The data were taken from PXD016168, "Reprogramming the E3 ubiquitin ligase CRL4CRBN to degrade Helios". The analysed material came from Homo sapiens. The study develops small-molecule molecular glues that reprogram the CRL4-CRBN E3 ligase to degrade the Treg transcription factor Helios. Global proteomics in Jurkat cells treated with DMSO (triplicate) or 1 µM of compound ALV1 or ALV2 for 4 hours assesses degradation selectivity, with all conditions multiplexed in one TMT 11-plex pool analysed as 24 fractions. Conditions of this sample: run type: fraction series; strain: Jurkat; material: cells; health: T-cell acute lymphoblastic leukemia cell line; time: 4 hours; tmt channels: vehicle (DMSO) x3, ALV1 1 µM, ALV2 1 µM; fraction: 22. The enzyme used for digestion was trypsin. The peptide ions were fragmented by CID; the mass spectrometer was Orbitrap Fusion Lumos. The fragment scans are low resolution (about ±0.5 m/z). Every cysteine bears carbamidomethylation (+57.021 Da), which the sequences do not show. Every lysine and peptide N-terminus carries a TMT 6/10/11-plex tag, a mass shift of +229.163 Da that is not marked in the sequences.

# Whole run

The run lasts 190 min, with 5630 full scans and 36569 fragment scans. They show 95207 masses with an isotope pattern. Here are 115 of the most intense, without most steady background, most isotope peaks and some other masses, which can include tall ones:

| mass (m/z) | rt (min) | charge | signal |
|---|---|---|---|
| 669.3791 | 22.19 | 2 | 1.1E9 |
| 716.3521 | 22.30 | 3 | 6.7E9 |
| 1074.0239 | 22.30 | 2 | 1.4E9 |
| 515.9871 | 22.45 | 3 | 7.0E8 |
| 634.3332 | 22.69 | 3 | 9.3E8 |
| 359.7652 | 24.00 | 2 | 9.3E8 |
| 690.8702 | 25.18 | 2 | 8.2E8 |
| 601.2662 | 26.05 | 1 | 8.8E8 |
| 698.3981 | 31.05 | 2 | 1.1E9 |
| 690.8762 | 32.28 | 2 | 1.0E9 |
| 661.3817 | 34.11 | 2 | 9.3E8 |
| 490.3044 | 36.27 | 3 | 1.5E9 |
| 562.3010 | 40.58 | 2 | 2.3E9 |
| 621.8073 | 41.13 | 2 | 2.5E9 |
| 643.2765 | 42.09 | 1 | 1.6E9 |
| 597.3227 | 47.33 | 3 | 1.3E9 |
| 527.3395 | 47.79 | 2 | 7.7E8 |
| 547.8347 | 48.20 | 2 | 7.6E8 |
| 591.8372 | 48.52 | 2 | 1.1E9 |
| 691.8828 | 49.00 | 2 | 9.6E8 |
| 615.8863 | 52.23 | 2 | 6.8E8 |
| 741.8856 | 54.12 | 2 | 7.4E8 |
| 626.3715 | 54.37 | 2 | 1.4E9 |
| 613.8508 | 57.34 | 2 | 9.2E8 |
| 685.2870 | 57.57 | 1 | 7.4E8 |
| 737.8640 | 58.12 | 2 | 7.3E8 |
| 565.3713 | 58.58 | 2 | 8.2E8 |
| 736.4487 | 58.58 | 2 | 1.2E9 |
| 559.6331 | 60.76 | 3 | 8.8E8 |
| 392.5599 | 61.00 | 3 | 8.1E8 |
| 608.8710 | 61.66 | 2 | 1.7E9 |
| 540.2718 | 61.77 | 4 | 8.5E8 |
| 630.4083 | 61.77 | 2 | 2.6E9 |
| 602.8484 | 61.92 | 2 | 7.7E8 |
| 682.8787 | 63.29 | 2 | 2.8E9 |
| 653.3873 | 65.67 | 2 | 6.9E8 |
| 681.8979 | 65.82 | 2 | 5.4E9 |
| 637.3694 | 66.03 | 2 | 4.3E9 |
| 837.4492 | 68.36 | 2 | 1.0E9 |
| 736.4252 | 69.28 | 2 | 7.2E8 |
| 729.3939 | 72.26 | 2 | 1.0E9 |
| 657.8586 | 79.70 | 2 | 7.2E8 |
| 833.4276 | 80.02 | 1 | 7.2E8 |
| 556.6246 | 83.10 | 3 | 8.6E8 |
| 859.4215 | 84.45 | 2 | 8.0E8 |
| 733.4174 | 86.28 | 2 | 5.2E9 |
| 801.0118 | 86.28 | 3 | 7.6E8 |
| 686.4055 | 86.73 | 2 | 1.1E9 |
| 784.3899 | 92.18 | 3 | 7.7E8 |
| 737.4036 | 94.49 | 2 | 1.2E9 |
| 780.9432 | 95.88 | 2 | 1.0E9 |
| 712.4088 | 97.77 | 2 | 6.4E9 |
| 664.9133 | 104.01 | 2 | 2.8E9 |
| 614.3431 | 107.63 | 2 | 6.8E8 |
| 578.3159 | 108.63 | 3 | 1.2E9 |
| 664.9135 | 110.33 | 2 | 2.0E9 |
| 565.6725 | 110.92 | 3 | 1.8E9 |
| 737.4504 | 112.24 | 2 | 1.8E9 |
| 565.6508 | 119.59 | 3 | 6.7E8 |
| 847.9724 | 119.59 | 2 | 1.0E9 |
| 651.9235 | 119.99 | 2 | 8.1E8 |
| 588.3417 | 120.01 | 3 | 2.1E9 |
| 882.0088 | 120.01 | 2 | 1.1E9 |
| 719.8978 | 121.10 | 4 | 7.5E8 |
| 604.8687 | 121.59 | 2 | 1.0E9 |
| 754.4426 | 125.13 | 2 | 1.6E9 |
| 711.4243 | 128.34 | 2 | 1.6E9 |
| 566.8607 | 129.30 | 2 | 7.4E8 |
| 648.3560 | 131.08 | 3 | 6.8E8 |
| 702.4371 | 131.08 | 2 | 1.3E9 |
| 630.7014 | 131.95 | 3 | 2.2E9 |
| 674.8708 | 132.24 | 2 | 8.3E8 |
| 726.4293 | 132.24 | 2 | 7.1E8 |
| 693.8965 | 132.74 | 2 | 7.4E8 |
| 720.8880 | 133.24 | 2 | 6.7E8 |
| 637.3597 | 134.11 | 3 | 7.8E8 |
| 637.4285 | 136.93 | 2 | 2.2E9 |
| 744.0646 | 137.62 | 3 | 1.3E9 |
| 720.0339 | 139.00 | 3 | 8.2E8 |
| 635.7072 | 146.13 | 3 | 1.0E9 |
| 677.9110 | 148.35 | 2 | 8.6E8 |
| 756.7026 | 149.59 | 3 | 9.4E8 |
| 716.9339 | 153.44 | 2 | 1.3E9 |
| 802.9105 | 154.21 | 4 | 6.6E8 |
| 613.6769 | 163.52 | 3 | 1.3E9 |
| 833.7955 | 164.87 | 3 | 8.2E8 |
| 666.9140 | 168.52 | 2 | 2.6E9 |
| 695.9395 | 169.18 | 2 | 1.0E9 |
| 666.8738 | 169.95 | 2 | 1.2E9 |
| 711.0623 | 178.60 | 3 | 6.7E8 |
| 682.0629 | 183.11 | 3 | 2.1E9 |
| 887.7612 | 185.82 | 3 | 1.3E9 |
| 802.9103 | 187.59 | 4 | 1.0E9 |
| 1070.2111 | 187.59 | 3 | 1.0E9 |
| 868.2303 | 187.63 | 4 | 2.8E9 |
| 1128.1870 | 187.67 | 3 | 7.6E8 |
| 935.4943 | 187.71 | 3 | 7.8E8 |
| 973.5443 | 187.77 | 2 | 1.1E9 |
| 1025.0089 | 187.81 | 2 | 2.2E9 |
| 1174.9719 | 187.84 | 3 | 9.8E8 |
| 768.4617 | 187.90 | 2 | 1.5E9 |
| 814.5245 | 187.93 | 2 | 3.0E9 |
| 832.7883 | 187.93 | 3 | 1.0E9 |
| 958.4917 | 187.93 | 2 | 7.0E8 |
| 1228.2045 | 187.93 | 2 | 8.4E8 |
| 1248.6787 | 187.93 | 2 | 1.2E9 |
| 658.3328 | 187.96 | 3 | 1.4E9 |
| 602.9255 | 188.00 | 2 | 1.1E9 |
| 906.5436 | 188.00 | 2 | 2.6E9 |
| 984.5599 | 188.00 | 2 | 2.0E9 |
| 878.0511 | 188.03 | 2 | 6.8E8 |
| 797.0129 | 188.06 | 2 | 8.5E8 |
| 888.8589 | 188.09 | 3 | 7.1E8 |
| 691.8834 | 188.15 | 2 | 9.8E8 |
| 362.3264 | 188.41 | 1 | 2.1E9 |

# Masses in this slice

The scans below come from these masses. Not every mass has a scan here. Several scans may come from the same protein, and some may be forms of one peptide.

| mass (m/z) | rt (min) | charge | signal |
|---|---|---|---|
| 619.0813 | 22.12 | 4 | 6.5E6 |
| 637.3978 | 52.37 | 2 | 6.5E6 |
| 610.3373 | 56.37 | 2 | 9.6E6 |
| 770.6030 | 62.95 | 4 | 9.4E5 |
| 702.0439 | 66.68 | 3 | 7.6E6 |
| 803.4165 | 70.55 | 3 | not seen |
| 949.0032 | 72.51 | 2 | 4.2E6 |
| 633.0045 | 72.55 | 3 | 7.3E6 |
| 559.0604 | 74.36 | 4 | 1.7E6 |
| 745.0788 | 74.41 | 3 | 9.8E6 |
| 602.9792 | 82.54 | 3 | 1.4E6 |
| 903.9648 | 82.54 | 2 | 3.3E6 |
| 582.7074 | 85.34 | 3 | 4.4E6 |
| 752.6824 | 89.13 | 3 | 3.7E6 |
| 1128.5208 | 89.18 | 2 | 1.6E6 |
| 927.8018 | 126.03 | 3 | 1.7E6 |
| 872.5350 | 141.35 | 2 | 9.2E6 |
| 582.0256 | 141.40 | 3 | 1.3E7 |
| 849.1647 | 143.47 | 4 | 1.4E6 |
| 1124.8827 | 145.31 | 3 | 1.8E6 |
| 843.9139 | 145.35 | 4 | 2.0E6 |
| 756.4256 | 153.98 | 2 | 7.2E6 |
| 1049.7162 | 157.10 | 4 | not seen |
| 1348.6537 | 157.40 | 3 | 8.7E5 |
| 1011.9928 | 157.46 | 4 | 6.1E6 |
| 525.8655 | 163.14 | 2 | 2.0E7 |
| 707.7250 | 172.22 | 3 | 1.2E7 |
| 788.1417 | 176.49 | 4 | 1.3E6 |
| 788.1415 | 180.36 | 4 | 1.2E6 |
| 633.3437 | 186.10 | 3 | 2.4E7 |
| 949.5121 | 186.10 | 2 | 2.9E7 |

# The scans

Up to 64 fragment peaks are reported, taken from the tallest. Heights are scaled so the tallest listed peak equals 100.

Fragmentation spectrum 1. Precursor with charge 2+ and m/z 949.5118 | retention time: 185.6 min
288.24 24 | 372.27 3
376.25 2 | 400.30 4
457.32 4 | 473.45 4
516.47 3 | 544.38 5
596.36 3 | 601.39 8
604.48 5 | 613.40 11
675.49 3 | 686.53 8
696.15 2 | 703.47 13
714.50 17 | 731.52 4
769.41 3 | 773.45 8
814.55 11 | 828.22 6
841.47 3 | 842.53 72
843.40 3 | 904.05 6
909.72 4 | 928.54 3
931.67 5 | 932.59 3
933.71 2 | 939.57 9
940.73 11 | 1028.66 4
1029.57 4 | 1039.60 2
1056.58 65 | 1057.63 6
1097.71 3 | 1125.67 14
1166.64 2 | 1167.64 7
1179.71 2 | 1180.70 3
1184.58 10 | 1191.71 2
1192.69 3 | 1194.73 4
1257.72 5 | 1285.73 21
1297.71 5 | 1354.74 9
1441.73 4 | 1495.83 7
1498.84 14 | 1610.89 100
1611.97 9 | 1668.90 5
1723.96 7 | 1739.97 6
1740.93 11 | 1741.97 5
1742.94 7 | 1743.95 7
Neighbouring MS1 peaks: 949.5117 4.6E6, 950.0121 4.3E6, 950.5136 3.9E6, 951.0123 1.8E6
Ion assignments:
mz,ion
288.24,y2 +LR
613.40,y5 +PLD
773.45,y6 +C
1056.58,y8 +PW
1184.58,y9 +Q
1297.71,y10 +L
1354.74,y11 +G
1441.73,y12 +S
1498.84,y13 +G
400.30,b2 +GL
457.32,b3 +G
544.38,b4 +S
601.39,b5 +G
714.50,b6 +L
842.53,b7 +Q
939.57,b8 +P
1125.67,b9 +W
1285.73,b10 +C
1495.83,b12 +PL
1610.89,b13 +D
1723.96,b14 +L
596.36,y5-17
1039.60,y8-17
1166.64,y9-18
1167.64,y9-17
372.27,a2
686.53,a6
814.55,a7
1097.71,a9
1257.72,a10
940.73,precursor-18^2+
843.40,b7 isotope
1057.63,y8 isotope
Best candidate: GLGSGLQPWCPLDLR, probability 99%

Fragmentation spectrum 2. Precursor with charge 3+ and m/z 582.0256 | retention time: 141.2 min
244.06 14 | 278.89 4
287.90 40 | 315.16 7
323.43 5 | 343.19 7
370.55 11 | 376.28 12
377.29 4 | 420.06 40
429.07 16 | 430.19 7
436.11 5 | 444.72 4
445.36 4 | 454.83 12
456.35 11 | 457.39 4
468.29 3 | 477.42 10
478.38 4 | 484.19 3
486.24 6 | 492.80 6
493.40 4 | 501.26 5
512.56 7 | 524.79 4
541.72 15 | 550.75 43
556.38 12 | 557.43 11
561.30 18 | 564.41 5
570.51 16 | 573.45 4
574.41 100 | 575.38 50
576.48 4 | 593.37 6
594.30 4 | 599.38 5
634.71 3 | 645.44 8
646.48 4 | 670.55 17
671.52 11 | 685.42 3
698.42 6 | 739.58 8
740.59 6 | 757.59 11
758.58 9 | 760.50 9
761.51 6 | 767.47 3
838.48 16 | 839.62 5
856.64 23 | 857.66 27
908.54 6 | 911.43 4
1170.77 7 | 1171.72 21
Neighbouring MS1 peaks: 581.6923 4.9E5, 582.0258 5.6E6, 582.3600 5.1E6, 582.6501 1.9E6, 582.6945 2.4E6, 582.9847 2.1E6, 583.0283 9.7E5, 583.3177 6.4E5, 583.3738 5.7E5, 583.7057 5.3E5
Ion assignments:
mz,ion
376.28,y1 +K
477.42,y2 +T
574.41,y3 +P
287.90,y3^2+
645.44,y4 +A
760.50,y5 +D
444.72,y6^2+ +Q
343.19,b1 +L
456.35,b2 +I
670.55,b4 +TL
757.59,b5 +S
856.64,b6 +V
429.07,b6^2+
550.75,b8^2+ +QD
1170.77,b9 +A
556.38,y3-18
739.58,b5-18
420.06,b6-18^2+
377.29,y1 isotope
457.39,b2 isotope
478.38,y2 isotope
575.38,y3 isotope
646.48,y4 isotope
Best candidate: LITLSVQDAPTK, probability 99%

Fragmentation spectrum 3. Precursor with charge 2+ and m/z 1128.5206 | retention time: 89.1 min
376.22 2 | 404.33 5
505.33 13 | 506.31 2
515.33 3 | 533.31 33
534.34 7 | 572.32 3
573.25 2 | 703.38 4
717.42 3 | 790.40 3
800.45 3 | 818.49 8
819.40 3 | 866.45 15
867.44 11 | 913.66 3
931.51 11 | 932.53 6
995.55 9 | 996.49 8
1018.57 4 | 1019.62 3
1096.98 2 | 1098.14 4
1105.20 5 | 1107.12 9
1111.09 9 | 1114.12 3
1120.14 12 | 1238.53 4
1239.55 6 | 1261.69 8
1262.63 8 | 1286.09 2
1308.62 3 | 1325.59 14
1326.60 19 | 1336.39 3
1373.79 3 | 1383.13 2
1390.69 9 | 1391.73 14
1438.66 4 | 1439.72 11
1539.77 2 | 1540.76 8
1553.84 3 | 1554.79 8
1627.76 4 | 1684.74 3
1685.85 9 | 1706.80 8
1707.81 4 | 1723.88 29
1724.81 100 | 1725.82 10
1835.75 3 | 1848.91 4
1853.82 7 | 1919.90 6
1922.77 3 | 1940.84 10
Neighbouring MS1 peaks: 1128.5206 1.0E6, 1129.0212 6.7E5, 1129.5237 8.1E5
Ion assignments:
mz,ion
572.32,y4
703.38,y5 +M
866.45,y6 +Y
995.55,y7 +E
1238.53,y9 +NE
1325.59,y10 +S
1438.66,y11 +L
1539.77,y12 +T
1723.88,y14 +PS
404.33,b2 +SS
533.31,b3 +E
717.42,b5 +PS
818.49,b6 +T
931.51,b7 +L
1018.57,b8 +S
1261.69,b10 +NE
1390.69,b11 +E
1553.84,b12 +Y
1684.74,b13 +M
1308.62,y10-17
1706.80,y14-17
1835.75,y15-17
1922.77,y16-17
515.33,b3-18
800.45,b6-18
913.66,b7-18
1373.79,b11-17
376.22,a2
505.33,a3
790.40,a6
534.34,b3 isotope
819.40,b6 isotope
932.53,b7 isotope
1019.62,b8 isotope
1262.63,b10 isotope
1707.81,y14-17 isotope
Best candidate: SSEPSTLSNEEYMYAYR, probability 99%

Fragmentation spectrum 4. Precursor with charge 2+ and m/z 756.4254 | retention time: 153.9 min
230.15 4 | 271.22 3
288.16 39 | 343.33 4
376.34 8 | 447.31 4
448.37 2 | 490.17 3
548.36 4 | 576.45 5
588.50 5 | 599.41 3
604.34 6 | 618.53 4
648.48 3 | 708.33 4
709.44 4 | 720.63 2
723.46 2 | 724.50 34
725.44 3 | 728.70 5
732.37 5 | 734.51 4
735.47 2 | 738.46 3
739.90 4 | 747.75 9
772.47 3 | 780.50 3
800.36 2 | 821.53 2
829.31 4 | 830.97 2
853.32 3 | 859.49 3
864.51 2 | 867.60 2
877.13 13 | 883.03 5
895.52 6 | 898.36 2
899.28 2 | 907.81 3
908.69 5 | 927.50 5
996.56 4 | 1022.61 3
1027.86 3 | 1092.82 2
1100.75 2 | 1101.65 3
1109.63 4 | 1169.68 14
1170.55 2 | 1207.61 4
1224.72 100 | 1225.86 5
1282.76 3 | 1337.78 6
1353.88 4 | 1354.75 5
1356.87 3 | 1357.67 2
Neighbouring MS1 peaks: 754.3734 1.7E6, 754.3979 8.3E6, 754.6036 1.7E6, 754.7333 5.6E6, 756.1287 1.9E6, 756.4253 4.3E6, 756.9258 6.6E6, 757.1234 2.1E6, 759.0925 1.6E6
Ion assignments:
mz,ion
288.16,y2 +LR
780.50,y6
1022.61,y8 +NQ
1169.68,y9 +F
343.33,b1 +I
604.34,b3 +FN
732.37,b4 +Q
895.52,b5 +Y
996.56,b6 +T
1109.63,b7 +L
1224.72,b8 +D
1337.78,b9 +L
271.22,y2-17
599.41,y5-18
1207.61,b8-17
576.45,a3
747.75,precursor-18^2+
1170.55,y9 isotope
1225.86,b8 isotope
Best candidate: IFNQYTLDLR, probability 99%

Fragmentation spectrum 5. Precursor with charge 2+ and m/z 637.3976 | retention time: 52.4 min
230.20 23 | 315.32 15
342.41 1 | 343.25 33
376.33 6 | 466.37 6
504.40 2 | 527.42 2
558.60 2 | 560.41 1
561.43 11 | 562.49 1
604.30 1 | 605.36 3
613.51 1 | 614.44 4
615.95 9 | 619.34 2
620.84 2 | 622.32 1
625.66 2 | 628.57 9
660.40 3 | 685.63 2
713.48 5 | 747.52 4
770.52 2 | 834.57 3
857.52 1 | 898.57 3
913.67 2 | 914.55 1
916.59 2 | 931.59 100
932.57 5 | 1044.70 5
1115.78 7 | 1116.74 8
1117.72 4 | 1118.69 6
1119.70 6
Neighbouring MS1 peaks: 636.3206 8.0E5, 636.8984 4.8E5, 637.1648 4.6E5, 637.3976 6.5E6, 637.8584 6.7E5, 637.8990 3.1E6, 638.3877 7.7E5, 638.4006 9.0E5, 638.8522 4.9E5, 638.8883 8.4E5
Ion assignments:
mz,ion
376.33,y1 +K
504.40,y2 +Q
561.43,y3 +G
660.40,y4 +V
747.52,y5 +S
834.57,y6 +S
931.59,y7 +P
466.37,y7^2+
343.25,b1 +L
527.42,b3 +PS
614.44,b4 +S
713.48,b5 +V
770.52,b6 +G
898.57,b7 +Q
315.32,a1
628.57,precursor-18^2+
562.49,y3 isotope
932.57,y7 isotope
Best candidate: LPSSVGQK, probability 99%

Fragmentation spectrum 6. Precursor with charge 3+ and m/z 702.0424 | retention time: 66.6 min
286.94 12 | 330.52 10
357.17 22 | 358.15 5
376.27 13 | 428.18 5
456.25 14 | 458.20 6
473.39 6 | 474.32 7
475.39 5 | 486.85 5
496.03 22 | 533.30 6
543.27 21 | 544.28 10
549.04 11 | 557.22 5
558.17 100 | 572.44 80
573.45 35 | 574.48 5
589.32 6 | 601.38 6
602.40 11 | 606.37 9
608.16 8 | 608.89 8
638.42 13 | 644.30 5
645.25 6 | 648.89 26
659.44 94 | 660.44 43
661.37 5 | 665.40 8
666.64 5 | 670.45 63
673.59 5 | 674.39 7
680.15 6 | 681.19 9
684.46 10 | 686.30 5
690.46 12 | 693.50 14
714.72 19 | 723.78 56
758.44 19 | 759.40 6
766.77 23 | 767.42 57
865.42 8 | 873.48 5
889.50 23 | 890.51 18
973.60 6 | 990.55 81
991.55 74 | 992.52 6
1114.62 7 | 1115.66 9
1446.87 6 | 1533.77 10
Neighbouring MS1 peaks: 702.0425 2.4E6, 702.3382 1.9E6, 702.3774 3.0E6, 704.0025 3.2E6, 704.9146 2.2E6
Ion assignments:
mz,ion
376.27,y1 +K
572.44,y3 +PV
286.94,y3^2+
659.44,y4 +S
330.52,y4^2+
1114.62,y9
558.17,y9^2+
661.37,b4
889.50,b6 +DL
990.55,b7 +T
496.03,b7^2+
723.78,b12^2+
766.77,b13^2+ +S
549.04,y9-18^2+
557.22,b3-17
644.30,b4-17
573.45,y3 isotope
660.44,y4 isotope
Best candidate: EQSSDLTPSGDVSPVK, probability 99%

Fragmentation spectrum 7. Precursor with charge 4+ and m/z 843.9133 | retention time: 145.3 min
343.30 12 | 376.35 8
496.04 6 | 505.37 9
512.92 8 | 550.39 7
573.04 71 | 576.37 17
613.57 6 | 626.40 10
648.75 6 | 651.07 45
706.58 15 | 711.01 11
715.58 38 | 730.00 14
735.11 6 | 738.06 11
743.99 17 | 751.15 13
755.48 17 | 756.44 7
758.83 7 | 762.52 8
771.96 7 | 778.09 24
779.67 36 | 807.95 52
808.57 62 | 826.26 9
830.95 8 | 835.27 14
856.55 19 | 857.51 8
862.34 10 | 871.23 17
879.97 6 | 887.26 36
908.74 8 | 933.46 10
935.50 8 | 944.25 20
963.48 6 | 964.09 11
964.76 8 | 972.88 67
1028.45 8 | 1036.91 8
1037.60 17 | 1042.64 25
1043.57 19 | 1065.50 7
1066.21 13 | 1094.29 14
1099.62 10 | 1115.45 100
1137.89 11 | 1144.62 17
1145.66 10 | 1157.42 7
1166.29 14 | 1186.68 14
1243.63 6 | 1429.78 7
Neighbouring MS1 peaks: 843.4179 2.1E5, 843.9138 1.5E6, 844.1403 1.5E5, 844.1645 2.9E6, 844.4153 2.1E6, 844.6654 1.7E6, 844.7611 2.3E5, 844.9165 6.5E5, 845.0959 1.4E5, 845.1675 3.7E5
Ion assignments:
mz,ion
376.35,y1 +K
505.37,y2 +E
576.37,y3 +A
762.52,y5 +GE
496.04,y7^2+ +PM
1144.62,y9 +PG
573.04,y9^2+
751.15,y12^2+ +AER
779.67,y13^2+ +G
807.95,y14^2+ +G
887.26,y16^2+ +SA
944.25,y17^2+ +N
648.75,y18^3+ +G
1065.50,y20^2+ +GE
711.01,y20^3+
1094.29,y21^2+ +G
730.00,y21^3+
1137.89,y22^2+ +S
758.83,y22^3+
1166.29,y23^2+ +G
778.09,y23^3+
343.30,b1 +L
626.40,b3 +PW
755.48,b4 +E
856.55,b5 +T
1042.64,b6 +W
1099.62,b7 +G
550.39,b7^2+
1186.68,b8 +S
1243.63,b9 +G
879.97,b15^2+
908.74,b16^2+ +G
1115.45,b20^2+
651.07,y10^2+ or b10^2+
715.58,y11^2+ or b11^2+
972.88,y18^2+ or b18^2+
1036.91,y19^2+ or b19^2+
756.44,b4 isotope
857.51,b5 isotope
1043.57,b6 isotope
1145.66,y9 isotope
Best candidate: LPWETWGSGGEGNSAGGAERPGPMGEAEK, probability 99%

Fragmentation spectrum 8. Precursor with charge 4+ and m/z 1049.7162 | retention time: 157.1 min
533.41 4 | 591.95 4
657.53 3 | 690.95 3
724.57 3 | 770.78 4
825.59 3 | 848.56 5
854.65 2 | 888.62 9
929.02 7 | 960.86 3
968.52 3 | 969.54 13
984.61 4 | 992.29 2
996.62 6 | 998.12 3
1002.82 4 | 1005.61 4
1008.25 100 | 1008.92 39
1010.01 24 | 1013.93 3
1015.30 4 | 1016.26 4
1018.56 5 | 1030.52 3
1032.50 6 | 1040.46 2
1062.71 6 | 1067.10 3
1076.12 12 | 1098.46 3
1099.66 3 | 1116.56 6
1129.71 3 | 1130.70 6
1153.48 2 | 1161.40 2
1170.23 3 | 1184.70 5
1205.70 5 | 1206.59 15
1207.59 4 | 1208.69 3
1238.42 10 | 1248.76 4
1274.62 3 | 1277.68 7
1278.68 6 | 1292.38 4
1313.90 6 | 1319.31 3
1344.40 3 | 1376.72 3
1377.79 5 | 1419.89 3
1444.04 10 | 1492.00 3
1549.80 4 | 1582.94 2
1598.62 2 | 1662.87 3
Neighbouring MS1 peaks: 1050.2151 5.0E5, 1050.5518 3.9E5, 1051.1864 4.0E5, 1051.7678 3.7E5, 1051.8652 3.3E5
Ion assignments: nothing assigned
Best candidate: unassigned

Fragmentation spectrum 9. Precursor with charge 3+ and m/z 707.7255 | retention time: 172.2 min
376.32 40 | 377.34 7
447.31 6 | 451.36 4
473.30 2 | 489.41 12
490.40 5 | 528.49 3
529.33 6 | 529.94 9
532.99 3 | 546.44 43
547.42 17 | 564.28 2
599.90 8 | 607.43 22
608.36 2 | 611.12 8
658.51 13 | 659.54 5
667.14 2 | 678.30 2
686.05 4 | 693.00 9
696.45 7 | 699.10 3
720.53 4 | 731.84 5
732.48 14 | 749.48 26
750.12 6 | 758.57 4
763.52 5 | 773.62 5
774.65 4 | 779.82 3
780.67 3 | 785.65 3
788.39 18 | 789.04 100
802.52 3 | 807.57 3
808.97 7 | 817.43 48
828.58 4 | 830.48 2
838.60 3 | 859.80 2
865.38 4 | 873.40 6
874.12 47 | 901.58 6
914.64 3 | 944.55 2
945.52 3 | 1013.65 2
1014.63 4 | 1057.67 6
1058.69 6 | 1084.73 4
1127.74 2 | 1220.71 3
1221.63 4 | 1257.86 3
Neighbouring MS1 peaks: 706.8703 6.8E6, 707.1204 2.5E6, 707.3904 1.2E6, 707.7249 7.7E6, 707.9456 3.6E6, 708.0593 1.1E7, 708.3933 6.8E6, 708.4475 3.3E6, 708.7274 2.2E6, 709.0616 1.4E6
Ion assignments:
mz,ion
376.32,y1 +K
489.41,y2 +I
546.44,y3 +G
773.62,y5 +NL
901.58,y6 +Q
451.36,y6^2+
532.99,y7^2+ +Y
473.30,b2 +DQ
830.48,b5 +DIE
944.55,b6 +N
1057.67,b7 +L
1220.71,b8 +Y
611.12,b8^2+
788.39,b11^2+ +QNL
377.34,y1 isotope
490.40,y2 isotope
547.42,y3 isotope
Best candidate: DQDIENLYQNLGIK, probability 99%

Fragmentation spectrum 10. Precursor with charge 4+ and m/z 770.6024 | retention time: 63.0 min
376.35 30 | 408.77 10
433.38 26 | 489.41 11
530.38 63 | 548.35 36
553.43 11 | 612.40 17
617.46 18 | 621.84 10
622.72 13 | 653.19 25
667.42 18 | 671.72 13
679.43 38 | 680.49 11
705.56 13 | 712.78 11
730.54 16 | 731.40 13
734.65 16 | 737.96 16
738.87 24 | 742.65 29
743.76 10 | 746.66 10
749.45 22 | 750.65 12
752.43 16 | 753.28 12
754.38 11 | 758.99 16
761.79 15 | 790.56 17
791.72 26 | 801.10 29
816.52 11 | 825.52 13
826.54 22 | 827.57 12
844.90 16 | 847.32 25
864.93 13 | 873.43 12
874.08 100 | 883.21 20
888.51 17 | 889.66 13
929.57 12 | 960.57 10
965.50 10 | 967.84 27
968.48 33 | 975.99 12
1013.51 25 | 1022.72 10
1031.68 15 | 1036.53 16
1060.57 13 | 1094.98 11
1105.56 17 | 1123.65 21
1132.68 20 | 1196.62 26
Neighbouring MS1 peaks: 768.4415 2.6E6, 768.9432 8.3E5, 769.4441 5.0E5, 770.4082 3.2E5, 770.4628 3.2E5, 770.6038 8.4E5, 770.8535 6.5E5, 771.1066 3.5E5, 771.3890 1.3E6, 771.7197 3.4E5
Ion assignments:
mz,ion
376.35,y1 +K
433.38,y2 +G
548.35,y3 +D
679.43,y4 +M
816.52,y5 +H
408.77,y5^2+
873.43,y6 +G
960.57,y7 +S
1031.68,y8 +A
825.52,y13^2+
874.08,y14^2+ +P
1022.72,y16^2+ +CH
965.50,b6
1036.53,b7 +A
1196.62,b8 +C
667.42,b9^2+ +H
888.51,b13^2+
968.48,b14^2+ +C
1060.57,b16^2+ +IA
1132.68,b18^2+ +SG
530.38,y3-18
1123.65,b18-18^2+
680.49,y4 isotope
Best candidate: NNFTCVACHPTEDCIASGHMDGK, probability 99%

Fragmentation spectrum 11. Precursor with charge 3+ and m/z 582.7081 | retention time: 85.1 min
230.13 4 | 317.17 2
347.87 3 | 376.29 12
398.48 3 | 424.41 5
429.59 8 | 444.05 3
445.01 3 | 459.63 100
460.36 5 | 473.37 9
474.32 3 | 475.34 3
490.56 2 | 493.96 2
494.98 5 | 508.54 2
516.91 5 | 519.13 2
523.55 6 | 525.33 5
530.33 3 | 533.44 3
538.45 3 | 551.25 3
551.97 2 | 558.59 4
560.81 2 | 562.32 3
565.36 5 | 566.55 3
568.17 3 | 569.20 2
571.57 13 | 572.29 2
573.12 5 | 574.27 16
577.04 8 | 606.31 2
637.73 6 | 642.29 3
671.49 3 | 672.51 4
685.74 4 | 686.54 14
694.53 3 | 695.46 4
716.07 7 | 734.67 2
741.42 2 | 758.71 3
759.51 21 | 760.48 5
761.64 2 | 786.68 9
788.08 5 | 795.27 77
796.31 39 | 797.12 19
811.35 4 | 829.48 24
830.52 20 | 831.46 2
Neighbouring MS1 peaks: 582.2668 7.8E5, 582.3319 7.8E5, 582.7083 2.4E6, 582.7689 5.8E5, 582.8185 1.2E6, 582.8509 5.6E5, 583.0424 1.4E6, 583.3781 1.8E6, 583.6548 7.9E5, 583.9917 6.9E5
Ion assignments:
mz,ion
376.29,y1 +K
459.63,y4^2+ +ALK
317.17,b1 +S
473.37,b3 +GV
829.48,b6 +IQD
474.32,b3 isotope
Best candidate: SGVIQDALKK, probability 95%

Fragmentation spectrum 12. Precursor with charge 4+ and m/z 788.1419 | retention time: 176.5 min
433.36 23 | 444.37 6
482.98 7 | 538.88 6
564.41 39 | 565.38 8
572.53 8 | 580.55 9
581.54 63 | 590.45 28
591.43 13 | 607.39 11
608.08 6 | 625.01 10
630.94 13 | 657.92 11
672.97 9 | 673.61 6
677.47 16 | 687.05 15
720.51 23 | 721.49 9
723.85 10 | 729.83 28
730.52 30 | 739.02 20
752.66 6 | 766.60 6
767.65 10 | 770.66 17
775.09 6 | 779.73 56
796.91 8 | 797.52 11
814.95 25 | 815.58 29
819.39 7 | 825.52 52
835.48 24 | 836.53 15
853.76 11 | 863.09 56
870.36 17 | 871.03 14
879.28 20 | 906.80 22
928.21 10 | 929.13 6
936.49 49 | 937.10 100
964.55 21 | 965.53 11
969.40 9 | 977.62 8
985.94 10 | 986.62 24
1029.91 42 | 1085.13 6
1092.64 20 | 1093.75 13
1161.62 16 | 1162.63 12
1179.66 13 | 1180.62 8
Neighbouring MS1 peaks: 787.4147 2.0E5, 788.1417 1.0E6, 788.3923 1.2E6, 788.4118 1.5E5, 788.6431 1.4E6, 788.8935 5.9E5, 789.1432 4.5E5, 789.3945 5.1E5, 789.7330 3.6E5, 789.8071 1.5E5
Ion assignments:
mz,ion
433.36,y2 +GK
564.41,y3 +M
677.47,y4 +I
538.88,y7^2+ +FHD
607.39,y8^2+ +H
672.97,y9^2+ +M
779.73,y11^2+ +VN
814.95,y12^2+ +A
879.28,y13^2+ +Q
936.49,y14^2+ +D
625.01,y14^3+
1029.91,y16^2+ +SV
687.05,y16^3+
444.37,b2 +IT
720.51,b4 +FE
835.48,b5 +D
964.55,b6 +E
1092.64,b7 +Q
796.91,b12^2+
825.52,b19^3+
863.09,b20^3+ +I
1161.62,b8-18
752.66,b11-18^2+
1179.66,b8 or b18^2+
565.38,y3 isotope
721.49,b4 isotope
836.53,b5 isotope
965.53,b6 isotope
Best candidate: ITFEDEQSVDQAVNMHFHDIMGK, probability 99%

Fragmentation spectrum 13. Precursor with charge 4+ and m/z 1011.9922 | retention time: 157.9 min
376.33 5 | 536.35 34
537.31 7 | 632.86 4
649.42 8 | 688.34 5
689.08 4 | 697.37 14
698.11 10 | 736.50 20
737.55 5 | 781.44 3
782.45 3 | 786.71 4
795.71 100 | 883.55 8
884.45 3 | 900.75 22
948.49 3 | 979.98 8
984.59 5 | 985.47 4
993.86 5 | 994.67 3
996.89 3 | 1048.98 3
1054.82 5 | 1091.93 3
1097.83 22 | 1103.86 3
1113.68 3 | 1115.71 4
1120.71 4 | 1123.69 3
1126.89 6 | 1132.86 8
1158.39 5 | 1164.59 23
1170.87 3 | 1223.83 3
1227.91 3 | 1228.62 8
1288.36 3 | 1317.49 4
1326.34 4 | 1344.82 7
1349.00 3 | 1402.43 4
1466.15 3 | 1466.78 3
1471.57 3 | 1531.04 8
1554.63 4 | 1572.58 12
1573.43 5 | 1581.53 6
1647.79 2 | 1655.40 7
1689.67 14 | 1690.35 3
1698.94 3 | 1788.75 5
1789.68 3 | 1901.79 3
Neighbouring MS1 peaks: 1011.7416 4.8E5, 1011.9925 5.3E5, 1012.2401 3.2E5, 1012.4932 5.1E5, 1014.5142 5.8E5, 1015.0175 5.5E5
Ion assignments:
mz,ion
376.33,y1 +K
536.35,y2 +C
649.42,y3 +I
736.50,y4 +S
883.55,y5 +F
984.59,y6 +T
1113.68,y7 +E
1326.34,y21^2+
948.49,b7
1120.71,b9 +TA
632.86,b11^2+ +GS
697.37,b12^2+ +E
795.71,b14^2+ +PV
900.75,b16^2+ +PI
1115.71,b20^2+
1288.36,b23^2+ +DDD
1344.82,b24^2+ +L
1402.43,b25^2+ +D
1466.15,b26^2+ +Q
1572.58,b28-18^2+ or b28-17^2+
1689.67,b30-18^2+ or b30-17^2+
537.31,y2 isotope
737.55,y4 isotope
884.45,y5 isotope
985.47,y6 isotope
Best candidate: SQGPVHITAGSEPVPIGEDEDDDLDQETFSICK selected as M+1, probability 98%

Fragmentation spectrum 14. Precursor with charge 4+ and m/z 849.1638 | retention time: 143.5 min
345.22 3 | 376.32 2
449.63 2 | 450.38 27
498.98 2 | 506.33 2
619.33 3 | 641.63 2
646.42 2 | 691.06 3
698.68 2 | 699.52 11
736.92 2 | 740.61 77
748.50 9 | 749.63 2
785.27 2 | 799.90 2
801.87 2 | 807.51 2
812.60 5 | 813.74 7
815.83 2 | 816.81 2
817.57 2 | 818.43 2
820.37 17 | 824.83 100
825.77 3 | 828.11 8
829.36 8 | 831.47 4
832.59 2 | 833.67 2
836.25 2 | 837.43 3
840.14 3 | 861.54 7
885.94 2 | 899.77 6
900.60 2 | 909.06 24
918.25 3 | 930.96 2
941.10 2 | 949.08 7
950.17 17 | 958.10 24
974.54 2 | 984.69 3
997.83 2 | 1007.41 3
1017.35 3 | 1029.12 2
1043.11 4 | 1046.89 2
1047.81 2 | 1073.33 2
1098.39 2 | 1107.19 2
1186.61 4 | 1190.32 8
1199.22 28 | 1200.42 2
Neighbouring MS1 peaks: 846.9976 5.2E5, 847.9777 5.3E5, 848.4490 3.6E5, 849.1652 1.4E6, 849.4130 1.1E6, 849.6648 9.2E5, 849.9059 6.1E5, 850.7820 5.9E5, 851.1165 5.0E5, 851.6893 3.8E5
Ion assignments: nothing assigned
Best candidate: unidentified

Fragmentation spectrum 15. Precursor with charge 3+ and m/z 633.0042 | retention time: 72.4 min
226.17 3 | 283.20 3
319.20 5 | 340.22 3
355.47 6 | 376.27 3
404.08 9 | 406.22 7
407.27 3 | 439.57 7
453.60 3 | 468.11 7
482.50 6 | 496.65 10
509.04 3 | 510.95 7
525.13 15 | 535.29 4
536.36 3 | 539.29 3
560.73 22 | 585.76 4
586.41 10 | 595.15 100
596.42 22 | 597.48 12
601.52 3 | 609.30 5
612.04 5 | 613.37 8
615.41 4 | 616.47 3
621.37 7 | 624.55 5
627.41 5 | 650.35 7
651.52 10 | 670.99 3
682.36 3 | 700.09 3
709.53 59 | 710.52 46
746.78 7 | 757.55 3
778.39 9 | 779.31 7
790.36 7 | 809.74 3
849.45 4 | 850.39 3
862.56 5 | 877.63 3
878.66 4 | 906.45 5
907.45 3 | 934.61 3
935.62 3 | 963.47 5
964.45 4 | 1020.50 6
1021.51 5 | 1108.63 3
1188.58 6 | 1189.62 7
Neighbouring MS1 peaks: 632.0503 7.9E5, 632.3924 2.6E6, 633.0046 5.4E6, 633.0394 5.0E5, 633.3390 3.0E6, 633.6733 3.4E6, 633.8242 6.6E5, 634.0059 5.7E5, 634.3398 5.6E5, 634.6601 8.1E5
Ion assignments:
mz,ion
319.20,y3 +GSR
406.22,y4 +S
535.29,y5 +E
650.35,y6 +D
778.39,y7 +Q
849.45,y8 +A
906.45,y9 +G
963.47,y10 +G
1020.50,y11 +G
510.95,y11^2+
1188.58,y13 +PA
595.15,y13^2+
651.52,y14^2+ +L
757.55,y16^2+ +LV
596.42,b4
709.53,b5 +L
404.08,b6^2+ +P
877.63,b7 +A
934.61,b8 +G
496.65,b9^2+ +G
525.13,b10^2+ +G
560.73,b11^2+ +A
624.55,b12^2+ +Q
407.27,y4 isotope
850.39,y8 isotope
907.45,y9 isotope
Best candidate: GPLVLPAGGGAQDESGSR, probability 99%

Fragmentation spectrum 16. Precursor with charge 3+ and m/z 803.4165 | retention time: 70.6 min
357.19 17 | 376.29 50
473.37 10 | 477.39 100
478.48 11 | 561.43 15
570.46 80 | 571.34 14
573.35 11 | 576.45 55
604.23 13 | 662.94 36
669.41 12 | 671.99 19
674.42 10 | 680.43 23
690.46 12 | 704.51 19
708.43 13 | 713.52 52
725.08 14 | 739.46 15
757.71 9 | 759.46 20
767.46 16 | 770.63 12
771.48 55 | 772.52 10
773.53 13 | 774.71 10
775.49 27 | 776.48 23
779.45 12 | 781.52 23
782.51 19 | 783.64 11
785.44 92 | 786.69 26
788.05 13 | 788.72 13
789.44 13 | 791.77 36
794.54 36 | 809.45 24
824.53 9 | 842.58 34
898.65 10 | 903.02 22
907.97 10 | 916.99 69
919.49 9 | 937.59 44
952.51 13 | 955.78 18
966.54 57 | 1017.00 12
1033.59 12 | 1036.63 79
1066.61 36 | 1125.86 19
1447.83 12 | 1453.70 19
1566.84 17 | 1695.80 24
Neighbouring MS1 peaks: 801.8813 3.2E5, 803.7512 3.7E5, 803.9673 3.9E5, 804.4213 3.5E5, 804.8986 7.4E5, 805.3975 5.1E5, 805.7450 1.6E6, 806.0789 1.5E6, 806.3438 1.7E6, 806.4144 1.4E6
Ion assignments:
mz,ion
376.29,y1 +K
477.39,y2 +T
576.45,y3 +V
713.52,y4 +H
357.19,y4^2+
842.58,y5 +E
955.78,y6 +I
671.99,y10^2+
680.43,b4
809.45,b5 +E
937.59,b6 +Q
1066.61,b7 +E
662.94,b10^2+ +SNG
1453.70,b11 +E
1566.84,b12 +I
1695.80,b13 +E
916.99,b14^2+ +H
966.54,b15^2+ +V
1017.00,b16^2+ +T
824.53,y5-18
919.49,b6-18
907.97,b14-18^2+
781.52,a5
478.48,y2 isotope
Best candidate: SYSLEQESNGEIEHVTK, probability 99%

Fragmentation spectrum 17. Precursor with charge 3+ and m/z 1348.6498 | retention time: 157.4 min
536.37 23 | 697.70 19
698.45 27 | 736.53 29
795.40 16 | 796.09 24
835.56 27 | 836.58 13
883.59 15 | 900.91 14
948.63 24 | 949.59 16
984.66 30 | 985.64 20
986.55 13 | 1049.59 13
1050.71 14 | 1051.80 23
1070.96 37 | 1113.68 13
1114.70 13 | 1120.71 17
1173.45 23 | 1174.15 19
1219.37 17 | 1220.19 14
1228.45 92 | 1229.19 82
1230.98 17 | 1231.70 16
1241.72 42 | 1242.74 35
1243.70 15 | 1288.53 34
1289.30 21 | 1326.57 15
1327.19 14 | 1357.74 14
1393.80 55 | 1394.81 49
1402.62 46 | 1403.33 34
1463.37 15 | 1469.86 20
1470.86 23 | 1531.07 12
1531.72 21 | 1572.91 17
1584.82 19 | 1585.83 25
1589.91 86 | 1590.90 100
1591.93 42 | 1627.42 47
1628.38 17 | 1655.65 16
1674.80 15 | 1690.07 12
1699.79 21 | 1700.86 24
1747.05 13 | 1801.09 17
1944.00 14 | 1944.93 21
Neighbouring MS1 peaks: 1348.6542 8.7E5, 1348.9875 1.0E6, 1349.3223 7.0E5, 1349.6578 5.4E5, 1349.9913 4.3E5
Ion assignments:
mz,ion
536.37,y2 +CK
736.53,y4 +SI
883.59,y5 +F
984.66,y6 +T
1113.68,y7 +E
1241.72,y8 +Q
1469.86,y10 +LD
1584.82,y11 +D
1699.79,y12 +D
1944.00,y14 +ED
1228.45,y19^2+
1326.57,y21^2+ +PV
698.45,b5
835.56,b6 +H
948.63,b7 +I
1049.59,b8 +T
1120.71,b9 +A
1393.80,b12 +GSE
697.70,b12^2+
1589.91,b14 +PV
900.91,b16^2+ +PI
1173.45,b21^2+
1230.98,b22^2+ +D
1288.53,b23^2+ +D
1402.62,b25^2+ +LD
1531.07,b27^2+ +QE
1572.91,b14-17 or b28-17^2+
836.58,b6 isotope
949.59,b7 isotope
985.64,y6 isotope
1242.74,y8 isotope
1394.81,b12 isotope
1470.86,y10 isotope
1590.90,b14 isotope
1700.86,y12 isotope
1944.93,y14 isotope
Best candidate: SQGPVHITAGSEPVPIGEDEDDDLDQETFSICK, probability 99%

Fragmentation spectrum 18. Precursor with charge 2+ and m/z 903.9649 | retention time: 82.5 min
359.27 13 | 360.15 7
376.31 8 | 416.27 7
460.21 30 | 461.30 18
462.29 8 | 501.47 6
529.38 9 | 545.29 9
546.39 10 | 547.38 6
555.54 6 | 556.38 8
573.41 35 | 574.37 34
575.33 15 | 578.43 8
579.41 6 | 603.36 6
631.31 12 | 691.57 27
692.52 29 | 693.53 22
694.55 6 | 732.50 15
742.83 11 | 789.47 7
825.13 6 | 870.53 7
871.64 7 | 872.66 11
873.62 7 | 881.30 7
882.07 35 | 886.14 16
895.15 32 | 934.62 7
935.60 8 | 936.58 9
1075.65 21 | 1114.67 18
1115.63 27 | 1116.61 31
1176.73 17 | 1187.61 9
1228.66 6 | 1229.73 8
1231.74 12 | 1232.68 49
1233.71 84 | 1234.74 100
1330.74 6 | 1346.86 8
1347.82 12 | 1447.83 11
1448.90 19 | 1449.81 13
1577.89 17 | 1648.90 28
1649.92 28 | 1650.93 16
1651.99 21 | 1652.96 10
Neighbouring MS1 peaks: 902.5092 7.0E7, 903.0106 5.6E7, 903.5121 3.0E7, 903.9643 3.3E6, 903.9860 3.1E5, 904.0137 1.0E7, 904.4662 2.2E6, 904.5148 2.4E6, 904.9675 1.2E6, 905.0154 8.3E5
Ion assignments:
mz,ion
1075.65,y10
1176.73,y11 +T
631.31,b4
732.50,b5 +T
1187.61,b9
529.38,y10-18^2+
895.15,precursor-18^2+
Best candidate: QGSETPMQVLTGSSR, probability 90%

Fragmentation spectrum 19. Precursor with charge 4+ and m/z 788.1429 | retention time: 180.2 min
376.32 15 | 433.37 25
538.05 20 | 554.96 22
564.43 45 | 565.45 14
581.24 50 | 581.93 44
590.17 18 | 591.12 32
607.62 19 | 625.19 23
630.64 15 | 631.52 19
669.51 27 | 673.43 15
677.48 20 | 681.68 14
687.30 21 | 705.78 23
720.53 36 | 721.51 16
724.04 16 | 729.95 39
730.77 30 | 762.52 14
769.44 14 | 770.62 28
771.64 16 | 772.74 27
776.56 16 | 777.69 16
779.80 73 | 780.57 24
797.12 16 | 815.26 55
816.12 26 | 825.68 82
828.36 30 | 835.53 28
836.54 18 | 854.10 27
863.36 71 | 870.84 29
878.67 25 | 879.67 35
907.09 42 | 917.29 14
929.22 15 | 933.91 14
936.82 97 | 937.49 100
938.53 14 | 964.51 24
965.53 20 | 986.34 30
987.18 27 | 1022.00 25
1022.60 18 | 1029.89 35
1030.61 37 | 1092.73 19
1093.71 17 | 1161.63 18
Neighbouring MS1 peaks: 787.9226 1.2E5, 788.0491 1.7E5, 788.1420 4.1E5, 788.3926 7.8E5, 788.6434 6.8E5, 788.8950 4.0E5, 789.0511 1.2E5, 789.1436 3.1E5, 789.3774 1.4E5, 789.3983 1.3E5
The same precursor as scan 12, but 4 min later. Recurring here: scan 12's b12^2+, y2, y3, y4, y8^2+, y11^2+, y12^2+ and y16^2+.
Ion assignments:
mz,ion
376.32,y1 +K
433.37,y2 +G
564.43,y3 +M
677.48,y4 +I
607.62,y8^2+
779.80,y11^2+ +VNM
815.26,y12^2+ +A
986.34,y15^2+ +VDQ
1029.89,y16^2+ +S
772.74,y18^3+ +EQ
720.53,b4
835.53,b5 +D
964.51,b6 +E
1092.73,b7 +Q
797.12,b12^2+
1161.63,b8-18
936.82,y14^2+ or y22^3+
565.45,y3 isotope
721.51,b4 isotope
836.54,b5 isotope
Best candidate: ITFEDEQSVDQAVNMHFHDIMGK, probability 99%

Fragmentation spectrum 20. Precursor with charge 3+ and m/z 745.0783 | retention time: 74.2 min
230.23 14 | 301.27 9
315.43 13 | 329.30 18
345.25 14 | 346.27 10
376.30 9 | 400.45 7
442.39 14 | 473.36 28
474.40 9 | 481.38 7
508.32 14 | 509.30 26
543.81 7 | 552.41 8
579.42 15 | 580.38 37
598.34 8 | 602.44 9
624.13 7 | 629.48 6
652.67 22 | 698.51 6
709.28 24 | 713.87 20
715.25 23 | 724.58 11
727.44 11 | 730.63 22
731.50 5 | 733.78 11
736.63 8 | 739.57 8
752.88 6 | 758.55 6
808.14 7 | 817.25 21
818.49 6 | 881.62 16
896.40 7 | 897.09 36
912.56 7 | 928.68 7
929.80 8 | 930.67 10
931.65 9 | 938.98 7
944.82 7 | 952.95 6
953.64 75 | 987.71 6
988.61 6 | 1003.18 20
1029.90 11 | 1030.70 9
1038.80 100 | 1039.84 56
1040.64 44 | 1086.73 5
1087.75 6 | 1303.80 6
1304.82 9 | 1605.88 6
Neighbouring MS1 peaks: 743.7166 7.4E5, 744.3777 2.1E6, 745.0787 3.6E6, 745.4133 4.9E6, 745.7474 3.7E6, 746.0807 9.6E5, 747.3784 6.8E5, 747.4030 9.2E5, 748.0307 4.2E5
Ion assignments:
mz,ion
376.30,y1 +K
473.36,y2 +P
629.48,y3 +R
315.43,y3^2+
758.55,y4 +E
928.68,y6 +AV
1029.90,y7 +T
1086.73,y8 +G
543.81,y8^2+
624.13,y9^2+ +C
1303.80,y10 +G
652.67,y10^2+
709.28,y11^2+ +L
752.88,y12^2+ +S
896.40,y14^2+ +CQ
598.34,y14^3+
952.95,y15^2+ +L
329.30,b1 +V
442.39,b2 +L
602.44,b3 +C
730.63,b4 +Q
930.67,b6 +SL
987.71,b7 +G
929.80,b15^2+
912.56,b6-18
301.27,a1
474.40,y2 isotope
731.50,b4 isotope
1030.70,y7 isotope
Best candidate: VLCQSLGCGTAVERPK, probability 99%

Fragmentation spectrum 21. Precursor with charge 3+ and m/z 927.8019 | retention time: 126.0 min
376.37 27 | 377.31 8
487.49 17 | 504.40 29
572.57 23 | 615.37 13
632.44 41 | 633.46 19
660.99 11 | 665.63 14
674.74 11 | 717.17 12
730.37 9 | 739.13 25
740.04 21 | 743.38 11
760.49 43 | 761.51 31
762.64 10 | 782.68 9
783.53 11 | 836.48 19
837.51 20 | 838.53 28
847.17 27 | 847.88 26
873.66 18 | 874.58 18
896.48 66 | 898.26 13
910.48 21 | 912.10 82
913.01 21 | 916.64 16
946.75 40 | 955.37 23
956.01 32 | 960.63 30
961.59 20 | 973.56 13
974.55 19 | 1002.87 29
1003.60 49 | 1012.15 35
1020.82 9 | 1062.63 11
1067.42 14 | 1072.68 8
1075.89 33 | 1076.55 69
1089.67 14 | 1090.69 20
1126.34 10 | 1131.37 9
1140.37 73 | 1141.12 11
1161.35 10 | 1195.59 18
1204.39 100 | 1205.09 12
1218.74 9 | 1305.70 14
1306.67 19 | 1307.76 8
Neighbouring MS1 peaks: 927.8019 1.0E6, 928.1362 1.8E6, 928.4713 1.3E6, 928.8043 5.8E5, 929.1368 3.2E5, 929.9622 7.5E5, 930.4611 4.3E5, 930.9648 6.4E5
Ion assignments:
mz,ion
376.37,y1 +K
504.40,y2 +Q
632.44,y3 +Q
760.49,y4 +Q
873.66,y5 +L
960.63,y6 +S
1089.67,y7 +E
1218.74,y8 +E
1305.70,y9 +S
836.48,b5
487.49,b6^2+ +H
674.74,b9^2+ +STW
739.13,b10^2+ +E
782.68,b11^2+ +S
847.17,b12^2+ +E
1075.89,b16^2+
615.37,y3-17
1072.68,y7-17
665.63,b9-18^2+
973.56,b6 or y14^2+
377.31,y1 isotope
633.46,y3 isotope
961.59,y6 isotope
Best candidate: GWSYIHSTWESEESLQQQK, probability 99%

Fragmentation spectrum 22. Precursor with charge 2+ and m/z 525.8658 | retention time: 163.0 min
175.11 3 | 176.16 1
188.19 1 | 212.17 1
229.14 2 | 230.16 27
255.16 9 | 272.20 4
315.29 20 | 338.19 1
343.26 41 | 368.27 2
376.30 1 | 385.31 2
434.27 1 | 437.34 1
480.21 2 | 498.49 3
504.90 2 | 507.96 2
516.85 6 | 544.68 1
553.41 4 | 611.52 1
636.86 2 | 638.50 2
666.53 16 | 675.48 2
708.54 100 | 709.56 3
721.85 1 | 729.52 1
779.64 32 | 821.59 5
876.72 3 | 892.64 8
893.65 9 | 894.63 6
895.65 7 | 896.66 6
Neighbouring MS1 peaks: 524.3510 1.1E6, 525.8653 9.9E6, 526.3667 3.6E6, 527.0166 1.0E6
Ion assignments:
mz,ion
175.11,y1 +R
272.20,y2 +P
385.31,y3 +L
498.49,y4 +L
708.54,y6 +PL
343.26,b1 +L
553.41,b3 +PL
666.53,b4 +L
779.64,b5 +L
876.72,b6 +P
255.16,y2-17
315.29,a1
638.50,a4
516.85,precursor-18^2+
709.56,y6 isotope
Best candidate: LPLLLPR, probability 99%

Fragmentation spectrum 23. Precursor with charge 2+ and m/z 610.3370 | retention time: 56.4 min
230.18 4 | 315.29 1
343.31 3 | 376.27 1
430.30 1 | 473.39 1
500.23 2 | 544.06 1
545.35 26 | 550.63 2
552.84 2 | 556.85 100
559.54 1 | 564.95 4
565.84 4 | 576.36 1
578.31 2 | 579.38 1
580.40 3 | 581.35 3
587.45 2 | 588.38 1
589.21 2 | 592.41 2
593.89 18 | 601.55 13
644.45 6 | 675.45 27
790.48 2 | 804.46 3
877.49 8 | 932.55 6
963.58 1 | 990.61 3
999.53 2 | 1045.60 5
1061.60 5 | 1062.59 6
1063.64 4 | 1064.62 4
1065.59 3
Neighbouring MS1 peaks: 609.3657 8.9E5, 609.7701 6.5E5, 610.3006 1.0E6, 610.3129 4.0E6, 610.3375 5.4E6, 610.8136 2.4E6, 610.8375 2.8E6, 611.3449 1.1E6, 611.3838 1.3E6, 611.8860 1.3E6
Ion assignments:
mz,ion
675.45,y5
877.49,y7 +SD
343.31,b1 +L
430.30,b2 +S
545.35,b3 +D
644.45,b4 +V
804.46,b5 +C
932.55,b6 +Q
1045.60,b7 +L
315.29,a1
601.55,precursor-18^2+
Best candidate: LSDVCQLR, probability 99%

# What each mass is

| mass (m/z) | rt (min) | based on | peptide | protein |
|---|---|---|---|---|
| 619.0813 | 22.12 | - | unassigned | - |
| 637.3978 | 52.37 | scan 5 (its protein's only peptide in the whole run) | LPSSVGQK | DMAP1 (rests on one peptide) |
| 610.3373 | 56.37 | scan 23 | LSDVCQLR | CEP85L |
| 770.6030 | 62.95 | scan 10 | NNFTCVACHPTEDCIASGHMDGK | WDR75 |
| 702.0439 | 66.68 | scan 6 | EQSSDLTPSGDVSPVK | DGCR8 |
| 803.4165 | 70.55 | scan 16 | SYSLEQESNGEIEHVTK | NCAPD3 |
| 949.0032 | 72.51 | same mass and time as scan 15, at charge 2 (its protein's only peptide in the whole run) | GPLVLPAGGGAQDESGSR | PWWP3A (rests on one peptide) |
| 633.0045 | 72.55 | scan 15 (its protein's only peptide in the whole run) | GPLVLPAGGGAQDESGSR | PWWP3A (rests on one peptide) |
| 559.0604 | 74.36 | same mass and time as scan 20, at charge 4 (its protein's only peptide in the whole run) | VLCQSLGCGTAVERPK | CD6 (rests on one peptide) |
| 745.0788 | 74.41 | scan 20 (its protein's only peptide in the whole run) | VLCQSLGCGTAVERPK | CD6 (rests on one peptide) |
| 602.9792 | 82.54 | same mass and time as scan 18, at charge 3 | QGSETPMQVLTGSSR | CEP85L |
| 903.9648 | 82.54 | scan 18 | QGSETPMQVLTGSSR | CEP85L |
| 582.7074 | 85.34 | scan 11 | SGVIQDALKK | KTN1 |
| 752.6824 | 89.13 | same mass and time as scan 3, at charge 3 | SSEPSTLSNEEYMYAYR | RFX5 |
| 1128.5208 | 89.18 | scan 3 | SSEPSTLSNEEYMYAYR | RFX5 |
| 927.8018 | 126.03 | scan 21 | GWSYIHSTWESEESLQQQK | CHD2 |
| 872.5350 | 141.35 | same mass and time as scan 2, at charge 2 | LITLSVQDAPTK | DGCR8 |
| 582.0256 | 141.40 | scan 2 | LITLSVQDAPTK | DGCR8 |
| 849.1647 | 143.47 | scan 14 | unassigned | - |
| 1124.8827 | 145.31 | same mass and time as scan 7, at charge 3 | LPWETWGSGGEGNSAGGAERPGPMGEAEK | RFX5 |
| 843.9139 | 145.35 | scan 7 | LPWETWGSGGEGNSAGGAERPGPMGEAEK | RFX5 |
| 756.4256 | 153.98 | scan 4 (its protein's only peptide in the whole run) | IFNQYTLDLR | SLF2 (rests on one peptide) |
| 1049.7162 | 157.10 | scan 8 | unassigned | - |
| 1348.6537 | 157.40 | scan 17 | SQGPVHITAGSEPVPIGEDEDDDLDQETFSICK | CHD2 |
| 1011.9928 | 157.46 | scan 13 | SQGPVHITAGSEPVPIGEDEDDDLDQETFSICK selected as M+1 | CHD2 |
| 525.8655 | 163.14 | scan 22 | LPLLLPR | RFX5 |
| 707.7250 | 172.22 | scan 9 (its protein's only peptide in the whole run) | DQDIENLYQNLGIK | ZNF101 (rests on one peptide) |
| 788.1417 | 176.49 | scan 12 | ITFEDEQSVDQAVNMHFHDIMGK | DAZAP1 |
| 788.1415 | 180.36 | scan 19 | ITFEDEQSVDQAVNMHFHDIMGK | DAZAP1 |
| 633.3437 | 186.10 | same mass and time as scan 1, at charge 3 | GLGSGLQPWCPLDLR | NCAPD3 |
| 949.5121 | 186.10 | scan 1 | GLGSGLQPWCPLDLR | NCAPD3 |

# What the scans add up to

- Scans 1 and 16: 2 peptides of Condensin-2 complex subunit D3 (NCAPD3, P42695). These scans cover residues 6-20 and 1394-1410 of its 1498 residues.
- Scans 2 and 6: 2 peptides of Microprocessor complex subunit DGCR8 (DGCR8, Q8WYQ5). These scans cover residues 365-380 and 489-500 of its 773 residues.
- Scans 3, 7 and 22: 3 peptides of DNA-binding protein RFX5 (RFX5, P48382). These scans cover residues 78-94, 329-335 and 498-526 of its 616 residues.
- Scans 13, 17 and 21: 2 peptides of Chromodomain-helicase-DNA-binding protein 2 (CHD2, O14647). These scans cover residues 313-331 and 1441-1473 of its 1828 residues.
- Scans 18 and 23: 2 peptides of Centrosomal protein of 85 kDa-like (CEP85L, Q5SZL2). These scans cover residues 333-347 and 773-780 of its 805 residues.